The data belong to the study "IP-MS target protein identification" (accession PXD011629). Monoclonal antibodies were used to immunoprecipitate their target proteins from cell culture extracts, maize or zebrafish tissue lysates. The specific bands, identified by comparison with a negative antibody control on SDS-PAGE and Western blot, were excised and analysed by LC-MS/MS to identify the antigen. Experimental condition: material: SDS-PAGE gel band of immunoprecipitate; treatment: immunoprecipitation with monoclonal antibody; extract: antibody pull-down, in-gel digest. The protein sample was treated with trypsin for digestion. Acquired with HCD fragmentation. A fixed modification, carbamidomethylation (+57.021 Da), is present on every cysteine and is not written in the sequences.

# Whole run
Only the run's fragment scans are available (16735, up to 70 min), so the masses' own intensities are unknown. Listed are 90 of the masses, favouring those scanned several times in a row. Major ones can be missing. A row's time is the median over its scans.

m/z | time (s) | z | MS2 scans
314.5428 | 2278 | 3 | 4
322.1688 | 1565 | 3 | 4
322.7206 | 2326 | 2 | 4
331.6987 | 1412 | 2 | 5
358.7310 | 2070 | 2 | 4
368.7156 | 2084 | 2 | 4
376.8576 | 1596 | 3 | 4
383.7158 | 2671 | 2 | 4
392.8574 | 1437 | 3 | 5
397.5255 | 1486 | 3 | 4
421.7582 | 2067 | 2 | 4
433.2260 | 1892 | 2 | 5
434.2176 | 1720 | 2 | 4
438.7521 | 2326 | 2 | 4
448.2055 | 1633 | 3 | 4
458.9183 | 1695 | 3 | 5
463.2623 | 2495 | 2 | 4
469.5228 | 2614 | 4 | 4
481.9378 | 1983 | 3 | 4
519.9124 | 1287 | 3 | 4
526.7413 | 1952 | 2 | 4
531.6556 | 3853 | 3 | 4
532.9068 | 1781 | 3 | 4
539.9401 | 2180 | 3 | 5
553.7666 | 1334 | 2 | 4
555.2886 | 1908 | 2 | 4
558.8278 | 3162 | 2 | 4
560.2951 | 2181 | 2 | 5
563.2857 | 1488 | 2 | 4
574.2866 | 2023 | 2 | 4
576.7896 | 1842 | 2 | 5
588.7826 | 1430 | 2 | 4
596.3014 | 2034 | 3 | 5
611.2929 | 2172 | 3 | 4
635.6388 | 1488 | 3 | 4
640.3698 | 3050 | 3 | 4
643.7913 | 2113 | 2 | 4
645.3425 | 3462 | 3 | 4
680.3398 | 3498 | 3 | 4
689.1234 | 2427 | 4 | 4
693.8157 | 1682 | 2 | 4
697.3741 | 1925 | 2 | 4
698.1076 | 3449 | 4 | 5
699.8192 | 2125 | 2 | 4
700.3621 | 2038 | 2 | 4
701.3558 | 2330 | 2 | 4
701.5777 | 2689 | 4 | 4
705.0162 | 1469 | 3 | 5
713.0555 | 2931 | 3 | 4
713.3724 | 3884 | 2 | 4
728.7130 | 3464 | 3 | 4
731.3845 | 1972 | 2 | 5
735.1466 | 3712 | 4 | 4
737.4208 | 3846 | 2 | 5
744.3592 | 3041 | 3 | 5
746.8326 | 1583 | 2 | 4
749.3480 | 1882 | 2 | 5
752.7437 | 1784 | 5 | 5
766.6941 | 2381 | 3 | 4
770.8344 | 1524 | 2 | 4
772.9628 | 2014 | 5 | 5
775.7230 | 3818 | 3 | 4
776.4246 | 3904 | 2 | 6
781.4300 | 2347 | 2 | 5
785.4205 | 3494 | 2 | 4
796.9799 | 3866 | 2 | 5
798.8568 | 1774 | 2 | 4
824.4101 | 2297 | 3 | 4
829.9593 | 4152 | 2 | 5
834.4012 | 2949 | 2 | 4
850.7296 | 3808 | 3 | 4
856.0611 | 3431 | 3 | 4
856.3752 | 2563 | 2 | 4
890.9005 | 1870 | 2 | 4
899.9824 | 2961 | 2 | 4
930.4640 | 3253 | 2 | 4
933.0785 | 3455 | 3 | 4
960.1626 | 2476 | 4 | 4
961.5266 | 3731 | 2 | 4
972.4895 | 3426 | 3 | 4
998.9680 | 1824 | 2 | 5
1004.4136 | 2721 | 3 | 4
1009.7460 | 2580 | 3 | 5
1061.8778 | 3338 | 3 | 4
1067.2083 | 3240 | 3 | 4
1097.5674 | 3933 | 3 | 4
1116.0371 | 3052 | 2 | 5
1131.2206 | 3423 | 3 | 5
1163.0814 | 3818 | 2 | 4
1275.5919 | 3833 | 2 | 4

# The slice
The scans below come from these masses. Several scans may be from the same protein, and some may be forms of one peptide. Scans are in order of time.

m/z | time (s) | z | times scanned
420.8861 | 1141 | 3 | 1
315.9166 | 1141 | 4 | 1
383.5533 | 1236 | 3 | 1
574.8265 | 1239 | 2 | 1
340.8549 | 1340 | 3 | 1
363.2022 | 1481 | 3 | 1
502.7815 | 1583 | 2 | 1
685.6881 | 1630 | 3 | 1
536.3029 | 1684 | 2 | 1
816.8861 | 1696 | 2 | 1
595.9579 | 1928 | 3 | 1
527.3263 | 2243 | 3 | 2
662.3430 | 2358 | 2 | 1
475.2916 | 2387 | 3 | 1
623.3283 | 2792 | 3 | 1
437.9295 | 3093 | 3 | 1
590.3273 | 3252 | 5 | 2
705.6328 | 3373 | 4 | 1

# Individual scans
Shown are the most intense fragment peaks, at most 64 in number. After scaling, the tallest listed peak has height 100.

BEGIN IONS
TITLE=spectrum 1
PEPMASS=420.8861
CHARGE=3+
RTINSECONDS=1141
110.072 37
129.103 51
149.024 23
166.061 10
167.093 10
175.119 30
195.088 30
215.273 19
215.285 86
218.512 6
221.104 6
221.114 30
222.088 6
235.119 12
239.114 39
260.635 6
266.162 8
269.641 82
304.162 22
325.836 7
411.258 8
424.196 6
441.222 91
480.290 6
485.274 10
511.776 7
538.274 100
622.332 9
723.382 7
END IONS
Peak identities:
y1 175.119
y2 304.162
y3 441.222
y3²⁺ 221.114
y4 538.274
y4²⁺ 269.641
y8²⁺ 511.776
b2 239.114
b4 480.290
b6 723.382
y3-NH3 424.196
y4-H2O²⁺ 260.635
b2-H2O 221.104
PH internal 235.119
HK internal 266.162
KLQD internal 485.274
H immonium 110.072
First choice: THKLQDPHER (0.99)

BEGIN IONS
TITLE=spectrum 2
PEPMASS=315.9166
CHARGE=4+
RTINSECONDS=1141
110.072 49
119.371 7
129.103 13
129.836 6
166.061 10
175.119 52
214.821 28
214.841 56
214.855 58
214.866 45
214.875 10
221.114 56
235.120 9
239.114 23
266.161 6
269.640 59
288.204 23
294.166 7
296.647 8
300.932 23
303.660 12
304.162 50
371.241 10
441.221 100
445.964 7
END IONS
The same neutral mass as scan 1, in a different charge state and at about the same time. The peaks in common include scan 1's b2, y1, y2, y3, y3²⁺ and y4²⁺.
Peak identities:
y1 175.119
y2 304.162
y3 441.221
y3²⁺ 221.114
y4²⁺ 269.640
b2 239.114
PH internal 235.120
HK internal 266.161
H immonium 110.072
First choice: THKLQDPHER (0.99)

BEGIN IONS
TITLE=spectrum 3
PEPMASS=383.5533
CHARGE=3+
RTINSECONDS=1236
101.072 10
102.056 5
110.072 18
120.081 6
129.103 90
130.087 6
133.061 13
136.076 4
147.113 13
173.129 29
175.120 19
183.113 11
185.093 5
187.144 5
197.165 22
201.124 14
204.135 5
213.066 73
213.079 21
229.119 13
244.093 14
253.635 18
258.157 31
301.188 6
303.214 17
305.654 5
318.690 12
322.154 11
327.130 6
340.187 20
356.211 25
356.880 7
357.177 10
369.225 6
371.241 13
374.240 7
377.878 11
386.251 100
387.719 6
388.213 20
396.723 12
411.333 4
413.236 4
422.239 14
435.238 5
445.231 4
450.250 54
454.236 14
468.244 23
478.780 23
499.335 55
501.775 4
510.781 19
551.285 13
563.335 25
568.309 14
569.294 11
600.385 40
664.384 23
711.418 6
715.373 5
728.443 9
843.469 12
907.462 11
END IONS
Peak identities:
y1 147.113
y2 303.214
y3 450.250
y4 563.335
y5 664.384
y6²⁺ 396.723
y7 907.462
y7²⁺ 454.236
y8²⁺ 510.781
b8²⁺ 501.775
y1-H2O 129.103
y1-NH3 130.087
y3-CH4SO 386.251
y4-CH4SO 499.335
y5-CH4SO 600.385
y6-CH4SO 728.443
y6-H2O²⁺ 387.719
y6-NH3²⁺ 388.213
y7-CH4SO 843.469
y7-CH4SO²⁺ 422.239
y7-H2O²⁺ 445.231
y8-CH4SO²⁺ 478.780
b3-NH3 340.187
b4-NH3 468.244
b5-H2O 568.309
b5-NH3 569.294
prec-NH3³⁺ 377.878
LDQ internal 357.177
Q immonium 101.072
First choice: KLDQTIM(+15.99)RK (0.99)

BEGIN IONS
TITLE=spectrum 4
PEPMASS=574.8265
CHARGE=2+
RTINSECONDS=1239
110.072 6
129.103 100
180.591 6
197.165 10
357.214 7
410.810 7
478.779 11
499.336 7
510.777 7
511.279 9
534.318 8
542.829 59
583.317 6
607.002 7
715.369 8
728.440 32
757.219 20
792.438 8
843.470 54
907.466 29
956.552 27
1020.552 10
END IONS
Peak identities:
y6 792.438
y7 907.466
y8 1020.552
y8²⁺ 510.777
b3 357.214
y1-H2O 129.103
y4-CH4SO 499.336
y6-CH4SO 728.440
y7-CH4SO 843.470
y8-CH4SO 956.552
y8-CH4SO²⁺ 478.779
prec-CH4SO²⁺ 542.829
First choice: KLDQTIM(+15.99)RK (0.90)

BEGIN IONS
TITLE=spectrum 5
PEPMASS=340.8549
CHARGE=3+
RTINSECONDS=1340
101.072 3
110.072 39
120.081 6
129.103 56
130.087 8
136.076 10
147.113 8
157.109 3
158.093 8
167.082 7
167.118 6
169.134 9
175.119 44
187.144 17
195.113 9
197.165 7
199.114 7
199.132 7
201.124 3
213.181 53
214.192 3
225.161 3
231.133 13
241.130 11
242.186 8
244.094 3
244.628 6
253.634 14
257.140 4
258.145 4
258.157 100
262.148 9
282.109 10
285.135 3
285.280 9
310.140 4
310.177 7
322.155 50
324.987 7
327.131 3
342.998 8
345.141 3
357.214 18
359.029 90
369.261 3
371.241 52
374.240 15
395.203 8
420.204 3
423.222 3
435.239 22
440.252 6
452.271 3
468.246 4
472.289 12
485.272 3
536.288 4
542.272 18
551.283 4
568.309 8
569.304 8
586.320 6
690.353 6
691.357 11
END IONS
Relative to scan 3, this peptide measures about 128.10 Da lighter. Moved by the same mass: scan 3's y2 to 175.119 (y1 here), y3 to 322.155 (y2 here), y4 to 435.239 (y3 here), y5 to 536.288 (y4 here).
Peak identities:
y1 175.119
y2 322.155
y3 435.239
y4 536.288
b2 242.186
b3 357.214
b4 485.272
b5 586.320
y1-H2O 157.109
y1-NH3 158.093
y2-CH4SO 258.157
y3-CH4SO 371.241
y4-CH4SO 472.289
b2-NH3 225.161
b4-NH3 468.246
b5-H2O 568.309
a2 214.192
DQT-H2O internal 327.131
DQT internal 345.141
Q immonium 101.072
First choice: KLDQTIM(+15.99)R (0.99)

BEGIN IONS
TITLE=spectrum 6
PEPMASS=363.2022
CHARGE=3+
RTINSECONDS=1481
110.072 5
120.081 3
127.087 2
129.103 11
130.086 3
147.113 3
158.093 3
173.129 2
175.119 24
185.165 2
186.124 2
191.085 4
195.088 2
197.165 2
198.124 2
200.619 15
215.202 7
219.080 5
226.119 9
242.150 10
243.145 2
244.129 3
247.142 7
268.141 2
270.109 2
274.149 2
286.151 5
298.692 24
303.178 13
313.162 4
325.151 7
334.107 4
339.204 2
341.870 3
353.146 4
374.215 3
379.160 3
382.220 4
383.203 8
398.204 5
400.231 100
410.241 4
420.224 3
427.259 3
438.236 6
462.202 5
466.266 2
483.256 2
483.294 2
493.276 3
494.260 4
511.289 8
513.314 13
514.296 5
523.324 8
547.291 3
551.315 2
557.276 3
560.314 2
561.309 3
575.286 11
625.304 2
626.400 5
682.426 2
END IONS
Peak identities:
y1 175.119
y2 303.178
y3 400.231
y3²⁺ 200.619
y4 513.314
y5 626.400
b2 219.080
b3 334.107
b4 462.202
b5 575.286
y1-NH3 158.093
y2-NH3 286.151
y3-H2O 382.220
y3-NH3 383.203
b3-CH4SO 270.109
b4-CH4SO 398.204
b5-CH4SO 511.289
b5-H2O 557.276
a2 191.085
a5 547.291
prec-CH4SO³⁺ 341.870
PQ-CO internal 198.124
PQ internal 226.119
DK internal 244.129
LPQ internal 339.204
First choice: M(+15.99)ADKILPQR (0.99)

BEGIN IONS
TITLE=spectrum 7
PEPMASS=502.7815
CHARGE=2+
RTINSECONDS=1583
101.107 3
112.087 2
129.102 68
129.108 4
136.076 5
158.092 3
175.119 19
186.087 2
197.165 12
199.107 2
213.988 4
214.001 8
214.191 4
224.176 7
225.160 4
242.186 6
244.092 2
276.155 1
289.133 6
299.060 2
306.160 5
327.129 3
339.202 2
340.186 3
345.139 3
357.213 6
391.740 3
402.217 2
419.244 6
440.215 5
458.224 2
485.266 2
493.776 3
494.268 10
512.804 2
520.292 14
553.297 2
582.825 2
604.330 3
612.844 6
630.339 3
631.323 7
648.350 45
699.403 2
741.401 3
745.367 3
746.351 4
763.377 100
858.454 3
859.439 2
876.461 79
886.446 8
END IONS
Compared with scan 5, this peptide measures about 15.99 Da lighter. Recurring here: that scan's b2, b3 and y1. Shifted by that mass: scan 5's y2 to 306.160, y3 to 419.244, y4 to 520.292.
Peak identities:
y1 175.119
y2 306.160
y3 419.244
y4 520.292
y5 648.350
y6 763.377
y7 876.461
b2 242.186
b3 357.213
b6 699.403
y1-NH3 158.092
y2-NH3 289.133
y3-NH3 402.217
y5-H2O 630.339
y5-NH3 631.323
y6-H2O 745.367
y6-NH3 746.351
y7-H2O 858.454
y7-NH3 859.439
b2-H2O 224.176
b2-NH3 225.160
b3-H2O 339.202
b3-NH3 340.186
a1 101.107
a2 214.191
prec-H2O²⁺ 493.776
prec-NH3²⁺ 494.268
DQ internal 244.092
DQT-H2O internal 327.129
DQT internal 345.139
LDQT internal 458.224
R-NH3 immonium 112.087
First choice: KLDQTIMR (0.99)

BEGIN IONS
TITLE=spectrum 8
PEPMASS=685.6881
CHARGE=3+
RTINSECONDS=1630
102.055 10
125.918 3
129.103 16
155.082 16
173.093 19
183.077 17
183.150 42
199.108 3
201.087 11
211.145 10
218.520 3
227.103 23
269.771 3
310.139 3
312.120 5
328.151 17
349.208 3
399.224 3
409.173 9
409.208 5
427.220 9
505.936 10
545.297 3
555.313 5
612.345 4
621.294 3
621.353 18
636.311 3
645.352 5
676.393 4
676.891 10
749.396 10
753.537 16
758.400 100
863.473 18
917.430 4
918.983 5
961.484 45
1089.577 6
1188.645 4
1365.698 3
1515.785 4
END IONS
Peak identities:
y3 349.208
y8 961.484
y9 1089.577
y9²⁺ 545.297
y10 1188.645
y11²⁺ 645.352
y13 1515.785
y13²⁺ 758.400
y15²⁺ 863.473
b2 201.087
y1-H2O 129.103
y13-H2O²⁺ 749.396
y16-H2O²⁺ 918.983
b2-H2O 183.077
b3-H2O 312.120
b4-H2O 409.173
a1 102.055
a2 173.093
PI-CO internal 183.150
EP-CO internal 199.108
PI internal 211.145
EP internal 227.103
PET-H2O internal 310.139
PET internal 328.151
PETV internal 427.220
PETVK internal 555.313
First choice: EAEPIPETVKPEEKETTK (0.90)

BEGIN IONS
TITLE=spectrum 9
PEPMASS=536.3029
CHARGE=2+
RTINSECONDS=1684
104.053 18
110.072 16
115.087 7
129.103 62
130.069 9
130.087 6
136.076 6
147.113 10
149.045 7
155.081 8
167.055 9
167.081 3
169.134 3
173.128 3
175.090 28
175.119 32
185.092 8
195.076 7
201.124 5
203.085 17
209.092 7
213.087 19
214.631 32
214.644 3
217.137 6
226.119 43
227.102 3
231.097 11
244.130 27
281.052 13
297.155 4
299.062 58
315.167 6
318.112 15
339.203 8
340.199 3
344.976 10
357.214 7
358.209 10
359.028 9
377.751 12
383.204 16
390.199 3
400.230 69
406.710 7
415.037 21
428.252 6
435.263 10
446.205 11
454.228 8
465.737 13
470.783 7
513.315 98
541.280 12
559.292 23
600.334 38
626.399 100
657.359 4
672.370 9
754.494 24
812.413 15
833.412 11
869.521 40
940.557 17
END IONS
Relative to scan 6, this peptide measures about 15.99 Da lighter. Recurring here: scan 6's y1, y3, y4 and y5. Shifted by that mass: scan 6's b2 to 203.085, b3 to 318.112, b4 to 446.205, b5 to 559.292.
Peak identities:
y1 175.119
y3 400.230
y4 513.315
y5 626.399
y6 754.494
y6²⁺ 377.751
y7 869.521
y7²⁺ 435.263
y8 940.557
y8²⁺ 470.783
b2 203.085
b3 318.112
b4 446.205
b5 559.292
b6 672.370
y3-NH3 383.204
b5-H2O 541.280
a2 175.090
PQ internal 226.119
DK internal 244.130
ADK internal 315.167
LPQ internal 339.203
DKI internal 357.214
ADKI internal 428.252
M immonium 104.053
First choice: MADKILPQR (0.99)

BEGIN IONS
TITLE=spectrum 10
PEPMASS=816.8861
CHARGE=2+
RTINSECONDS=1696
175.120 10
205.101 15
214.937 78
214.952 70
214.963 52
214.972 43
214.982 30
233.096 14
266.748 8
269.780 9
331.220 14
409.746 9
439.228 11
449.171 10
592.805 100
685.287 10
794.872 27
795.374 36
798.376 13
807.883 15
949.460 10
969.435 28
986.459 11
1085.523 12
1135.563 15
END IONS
Peak identities:
y1 175.120
y2 331.220
y8 986.459
y9 1085.523
y10²⁺ 592.805
b2 233.096
b4 449.171
y6-NH3 798.376
y8-NH3 969.435
a2 205.101
prec-H2O²⁺ 807.883
First choice: TMTDVVGNPEEERR (0.90)

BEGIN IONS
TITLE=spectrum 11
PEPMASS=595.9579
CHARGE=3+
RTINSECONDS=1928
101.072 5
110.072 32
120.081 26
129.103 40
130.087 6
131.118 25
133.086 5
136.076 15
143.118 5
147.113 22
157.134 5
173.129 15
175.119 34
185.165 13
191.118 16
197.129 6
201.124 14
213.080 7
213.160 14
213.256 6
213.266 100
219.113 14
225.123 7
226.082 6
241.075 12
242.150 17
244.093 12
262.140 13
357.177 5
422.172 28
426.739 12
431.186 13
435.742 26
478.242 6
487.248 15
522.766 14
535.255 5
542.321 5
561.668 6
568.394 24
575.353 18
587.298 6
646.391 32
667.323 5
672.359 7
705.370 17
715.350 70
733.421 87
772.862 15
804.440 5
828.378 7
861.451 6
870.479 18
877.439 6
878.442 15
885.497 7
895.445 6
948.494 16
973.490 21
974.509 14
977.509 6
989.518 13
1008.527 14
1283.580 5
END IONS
Peak identities:
y1 147.113
y2 262.140
y3 422.172
y4 535.255
y11²⁺ 715.350
y12²⁺ 772.862
b2 242.150
b3 357.177
y1-H2O 129.103
y1-NH3 130.087
y13-NH3²⁺ 828.378
b2-NH3 225.123
Q immonium 101.072
H immonium 110.072
F immonium 120.081
First choice: LQDPHEREFVICDK (0.90)

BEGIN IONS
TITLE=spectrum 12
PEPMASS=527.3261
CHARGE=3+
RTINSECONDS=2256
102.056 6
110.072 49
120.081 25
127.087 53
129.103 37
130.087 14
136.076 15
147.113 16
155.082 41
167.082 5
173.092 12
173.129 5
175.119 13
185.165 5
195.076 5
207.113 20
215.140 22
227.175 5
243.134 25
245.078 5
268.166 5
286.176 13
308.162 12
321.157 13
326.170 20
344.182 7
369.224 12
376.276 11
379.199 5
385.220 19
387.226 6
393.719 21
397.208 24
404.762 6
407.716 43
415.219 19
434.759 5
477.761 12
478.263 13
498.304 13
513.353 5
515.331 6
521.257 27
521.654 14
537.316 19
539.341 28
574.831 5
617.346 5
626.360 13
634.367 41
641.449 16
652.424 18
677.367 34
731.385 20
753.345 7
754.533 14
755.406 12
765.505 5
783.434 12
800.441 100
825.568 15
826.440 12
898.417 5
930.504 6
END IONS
Peak identities:
y1 147.113
y4 513.353
y5 641.449
y6 754.533
y7 825.568
b3 385.220
b4 498.304
b5 626.360
b6 755.406
b7 826.440
y1-H2O 129.103
y1-NH3 130.087
b2-NH3²⁺ 127.087
prec-NH3³⁺ 521.654
E immonium 102.056
First choice: RLDIQEALKRPIK (0.99)

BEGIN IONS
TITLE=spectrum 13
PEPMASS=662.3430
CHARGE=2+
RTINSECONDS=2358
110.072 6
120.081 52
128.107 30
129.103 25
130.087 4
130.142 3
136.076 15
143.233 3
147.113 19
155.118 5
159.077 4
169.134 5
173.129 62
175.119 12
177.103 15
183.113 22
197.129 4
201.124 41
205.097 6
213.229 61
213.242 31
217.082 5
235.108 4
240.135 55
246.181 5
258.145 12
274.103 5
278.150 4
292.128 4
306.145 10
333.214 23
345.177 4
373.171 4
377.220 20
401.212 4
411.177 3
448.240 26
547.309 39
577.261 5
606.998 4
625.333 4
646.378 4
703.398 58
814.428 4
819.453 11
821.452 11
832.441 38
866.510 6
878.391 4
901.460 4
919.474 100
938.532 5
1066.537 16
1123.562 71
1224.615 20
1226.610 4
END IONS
Peak identities:
y1 147.113
y2 246.181
y3 333.214
y4 448.240
y5 547.309
y6 646.378
y7 703.398
y8 832.441
y9 919.474
y10 1066.537
y11 1123.562
y12 1224.615
b2 201.124
b3 258.145
y1-H2O 129.103
y1-NH3 130.087
y8-H2O 814.428
y9-H2O 901.460
b2-H2O 183.113
b3-H2O 240.135
a2 173.129
TG internal 159.077
GF-CO internal 177.103
GF internal 205.097
SE internal 217.082
FS internal 235.108
SEG internal 274.103
GFS internal 292.128
TGF internal 306.145
SEGV internal 373.171
F immonium 120.081
First choice: VTGFSEGVVDSVK (0.99)

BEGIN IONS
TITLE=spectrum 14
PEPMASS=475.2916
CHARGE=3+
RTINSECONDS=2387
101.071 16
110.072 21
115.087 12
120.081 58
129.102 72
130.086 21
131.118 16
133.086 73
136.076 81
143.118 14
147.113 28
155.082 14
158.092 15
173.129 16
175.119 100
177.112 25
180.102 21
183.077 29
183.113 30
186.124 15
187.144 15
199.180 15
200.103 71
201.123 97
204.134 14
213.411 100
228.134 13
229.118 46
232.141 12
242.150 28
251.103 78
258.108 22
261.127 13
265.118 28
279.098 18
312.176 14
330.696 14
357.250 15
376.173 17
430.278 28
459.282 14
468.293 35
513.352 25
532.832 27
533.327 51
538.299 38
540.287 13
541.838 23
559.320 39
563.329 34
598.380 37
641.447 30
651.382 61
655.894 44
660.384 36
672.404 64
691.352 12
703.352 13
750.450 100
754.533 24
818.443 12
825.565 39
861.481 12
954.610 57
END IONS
Compared with scan 12, this peptide measures about 156.10 Da lighter. The peaks in common include that scan's y1, y4, y5, y6 and y7. Shifted by that mass: scan 12's b3 to 229.118 (b2 here).
Peak identities:
y1 147.113
y3 357.250
y4 513.352
y5 641.447
y6 754.533
y7 825.565
y8 954.610
y9²⁺ 541.838
y10²⁺ 598.380
y11²⁺ 655.894
b2 229.118
y1-H2O 129.102
y1-NH3 130.086
y9-H2O²⁺ 532.832
y9-NH3²⁺ 533.327
a2 201.123
Q immonium 101.071
First choice: LDIQEALKRPIK (0.99)

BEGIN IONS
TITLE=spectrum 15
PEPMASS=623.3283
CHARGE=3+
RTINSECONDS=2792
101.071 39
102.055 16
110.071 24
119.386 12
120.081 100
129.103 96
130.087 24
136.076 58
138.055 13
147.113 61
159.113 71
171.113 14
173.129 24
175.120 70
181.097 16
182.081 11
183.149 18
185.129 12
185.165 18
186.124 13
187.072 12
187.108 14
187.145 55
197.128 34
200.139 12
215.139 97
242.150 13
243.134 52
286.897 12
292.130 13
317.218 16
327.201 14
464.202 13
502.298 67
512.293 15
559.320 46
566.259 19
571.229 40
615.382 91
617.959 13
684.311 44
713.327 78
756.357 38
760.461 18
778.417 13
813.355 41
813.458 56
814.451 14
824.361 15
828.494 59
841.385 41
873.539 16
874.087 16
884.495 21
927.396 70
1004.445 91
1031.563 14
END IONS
Peak identities:
y1 147.113
y3 317.218
y3²⁺ 159.113
y5 502.298
y6 615.382
y8 828.494
b5 571.229
b6 684.311
b7 813.355
b8 927.396
b8²⁺ 464.202
y1-H2O 129.103
y1-NH3 130.087
INV internal 327.201
Q immonium 101.071
E immonium 102.055
H immonium 110.071
First choice: M(+15.99)THNALENINVIGQGLK (0.99)

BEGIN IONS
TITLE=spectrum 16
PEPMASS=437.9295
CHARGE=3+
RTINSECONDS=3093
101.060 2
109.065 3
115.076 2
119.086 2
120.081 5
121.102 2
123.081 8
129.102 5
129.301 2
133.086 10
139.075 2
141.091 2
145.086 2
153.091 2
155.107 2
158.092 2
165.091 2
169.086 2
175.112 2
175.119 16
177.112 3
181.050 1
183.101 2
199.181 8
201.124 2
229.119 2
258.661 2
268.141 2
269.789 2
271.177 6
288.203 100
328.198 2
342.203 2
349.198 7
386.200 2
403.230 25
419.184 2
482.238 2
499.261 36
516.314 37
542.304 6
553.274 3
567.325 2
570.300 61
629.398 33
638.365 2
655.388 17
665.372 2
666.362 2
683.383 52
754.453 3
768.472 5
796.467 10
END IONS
Peak identities:
y1 175.119
y2 288.203
y3 403.230
y4 516.314
y4²⁺ 258.661
y5 629.398
b4 499.261
b5 570.300
b6 683.383
b7 796.467
y1-NH3 158.092
y2-NH3 271.177
y3-NH3 386.200
b2-NH3 268.141
b4-NH3 482.238
b5-NH3 553.274
b6-H2O 665.372
b6-NH3 666.362
a5 542.304
a6 655.388
a7 768.472
LD-CO internal 201.124
LD internal 229.119
LLD internal 342.203
First choice: QRVDALLLDLR (0.99)

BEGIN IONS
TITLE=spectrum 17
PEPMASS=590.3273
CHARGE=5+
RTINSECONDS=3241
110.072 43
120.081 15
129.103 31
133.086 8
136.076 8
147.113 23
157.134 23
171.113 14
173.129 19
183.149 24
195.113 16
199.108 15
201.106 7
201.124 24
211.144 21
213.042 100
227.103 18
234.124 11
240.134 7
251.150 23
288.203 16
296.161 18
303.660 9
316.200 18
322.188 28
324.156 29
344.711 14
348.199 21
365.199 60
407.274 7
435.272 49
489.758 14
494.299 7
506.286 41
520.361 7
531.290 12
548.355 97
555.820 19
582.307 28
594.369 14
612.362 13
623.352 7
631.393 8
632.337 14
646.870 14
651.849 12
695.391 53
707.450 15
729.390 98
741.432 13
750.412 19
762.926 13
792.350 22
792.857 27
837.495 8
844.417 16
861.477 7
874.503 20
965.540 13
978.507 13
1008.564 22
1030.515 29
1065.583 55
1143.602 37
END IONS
Peak identities:
y1 147.113
y5 632.337
y6 729.390
y6²⁺ 365.199
y7 844.417
y9 1030.515
y10 1143.602
y17²⁺ 965.540
b2 251.150
b3 322.188
b4 435.272
b5 548.355
b6 695.391
b6²⁺ 348.199
y1-H2O 129.103
b6-CH4SO 631.393
a4 407.274
a5 520.361
IS-CO internal 173.129
PI-CO internal 183.149
PP internal 195.113
PE-CO internal 199.108
IS internal 201.124
PI internal 211.144
PE internal 227.103
PPE internal 324.156
H immonium 110.072
First choice: LHALLM(+15.99)PPEPIIINHVISVDPNDQKK (0.90)

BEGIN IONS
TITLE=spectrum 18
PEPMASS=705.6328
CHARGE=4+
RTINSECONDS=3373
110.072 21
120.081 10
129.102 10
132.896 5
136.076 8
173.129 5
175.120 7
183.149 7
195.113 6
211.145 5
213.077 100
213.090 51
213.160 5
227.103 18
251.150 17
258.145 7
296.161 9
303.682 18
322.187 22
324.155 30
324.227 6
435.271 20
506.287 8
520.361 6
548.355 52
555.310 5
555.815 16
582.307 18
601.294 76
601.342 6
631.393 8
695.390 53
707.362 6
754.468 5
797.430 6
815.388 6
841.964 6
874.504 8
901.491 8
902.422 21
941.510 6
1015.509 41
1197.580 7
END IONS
Against scan 17, this peptide measures about 128.10 Da lighter. Recurring here: scan 17's b2, b3, b4, b5 and b6. Moved by the same mass, divided by the ion's charge: scan 17's y6 to 601.294 (y5 here), y9 to 902.422 (y8 here), y10 to 1015.509 (y9 here), y17²⁺ to 901.491 (y16²⁺ here).
Peak identities:
y5 601.294
y7 815.388
y8 902.422
y9 1015.509
y16²⁺ 901.491
b2 251.150
b3 322.187
b4 435.271
b5 548.355
b6 695.390
y1-H2O 129.102
y2-NH3 258.145
b6-CH4SO 631.393
a5 520.361
PI-CO internal 183.149
PP internal 195.113
PI internal 211.145
VI internal 213.160
PE internal 227.103
PPE internal 324.155
PII internal 324.227
H immonium 110.072
First choice: LHALLM(+15.99)PPEPIIINHVISVDPNDQK (0.90)

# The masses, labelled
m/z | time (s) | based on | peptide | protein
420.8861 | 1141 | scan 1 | THKLQDPHER | SMARCD1
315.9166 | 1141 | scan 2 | THKLQDPHER | SMARCD1
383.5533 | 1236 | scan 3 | KLDQTIM(+15.99)RK | SMARCD1 (or a close relative)
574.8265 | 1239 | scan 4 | KLDQTIM(+15.99)RK | SMARCD1 (or a close relative)
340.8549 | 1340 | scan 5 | KLDQTIM(+15.99)R | SMARCD1 (or a close relative)
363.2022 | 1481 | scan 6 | M(+15.99)ADKILPQR | SMARCD1 (or a close relative)
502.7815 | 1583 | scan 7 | KLDQTIMR | SMARCD1 (or a close relative)
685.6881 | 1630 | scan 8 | EAEPIPETVKPEEKETTK | MED6
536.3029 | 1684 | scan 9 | MADKILPQR | SMARCD1 (or a close relative)
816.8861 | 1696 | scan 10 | TMTDVVGNPEEERR | SMARCD1
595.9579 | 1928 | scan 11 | LQDPHEREFVICDK | SMARCD1
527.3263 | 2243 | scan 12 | RLDIQEALKRPIK | SMARCD1
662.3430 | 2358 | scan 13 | VTGFSEGVVDSVK | TMCC1
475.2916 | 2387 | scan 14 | LDIQEALKRPIK | SMARCD1
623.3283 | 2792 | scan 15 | M(+15.99)THNALENINVIGQGLK | TMCC1
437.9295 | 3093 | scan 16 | QRVDALLLDLR | MED6
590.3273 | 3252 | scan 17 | LHALLM(+15.99)PPEPIIINHVISVDPNDQKK | SMARCD1
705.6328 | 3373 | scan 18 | LHALLM(+15.99)PPEPIIINHVISVDPNDQK | SMARCD1

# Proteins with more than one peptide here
- Scans 1, 2, 3, 4, 5, 6, 7, 9, 10, 11, 12, 14, 17 and 18: 10 peptides of SWI/SNF-related matrix-associated actin-dependent regulator of chromatin subfamily D member 1 (SMARCD1, Q96GM5, Homo sapiens). These scans cover residues 128-136, 156-177, 325-341, 361-386 and 465-478 of its 515 residues. 3 of the peptides could also come from a close relative.
- Scans 8 and 16: 2 peptides of Mediator of RNA polymerase II transcription subunit 6 (MED6, O75586, Homo sapiens). These scans cover residues 175-185 and 210-227 of its 246 residues.
- Scans 13 and 15: 2 peptides of Transmembrane and coiled-coil domains protein 1 (TMCC1, O94876, Homo sapiens). These scans cover residues 37-53 and 336-348 of its 653 residues.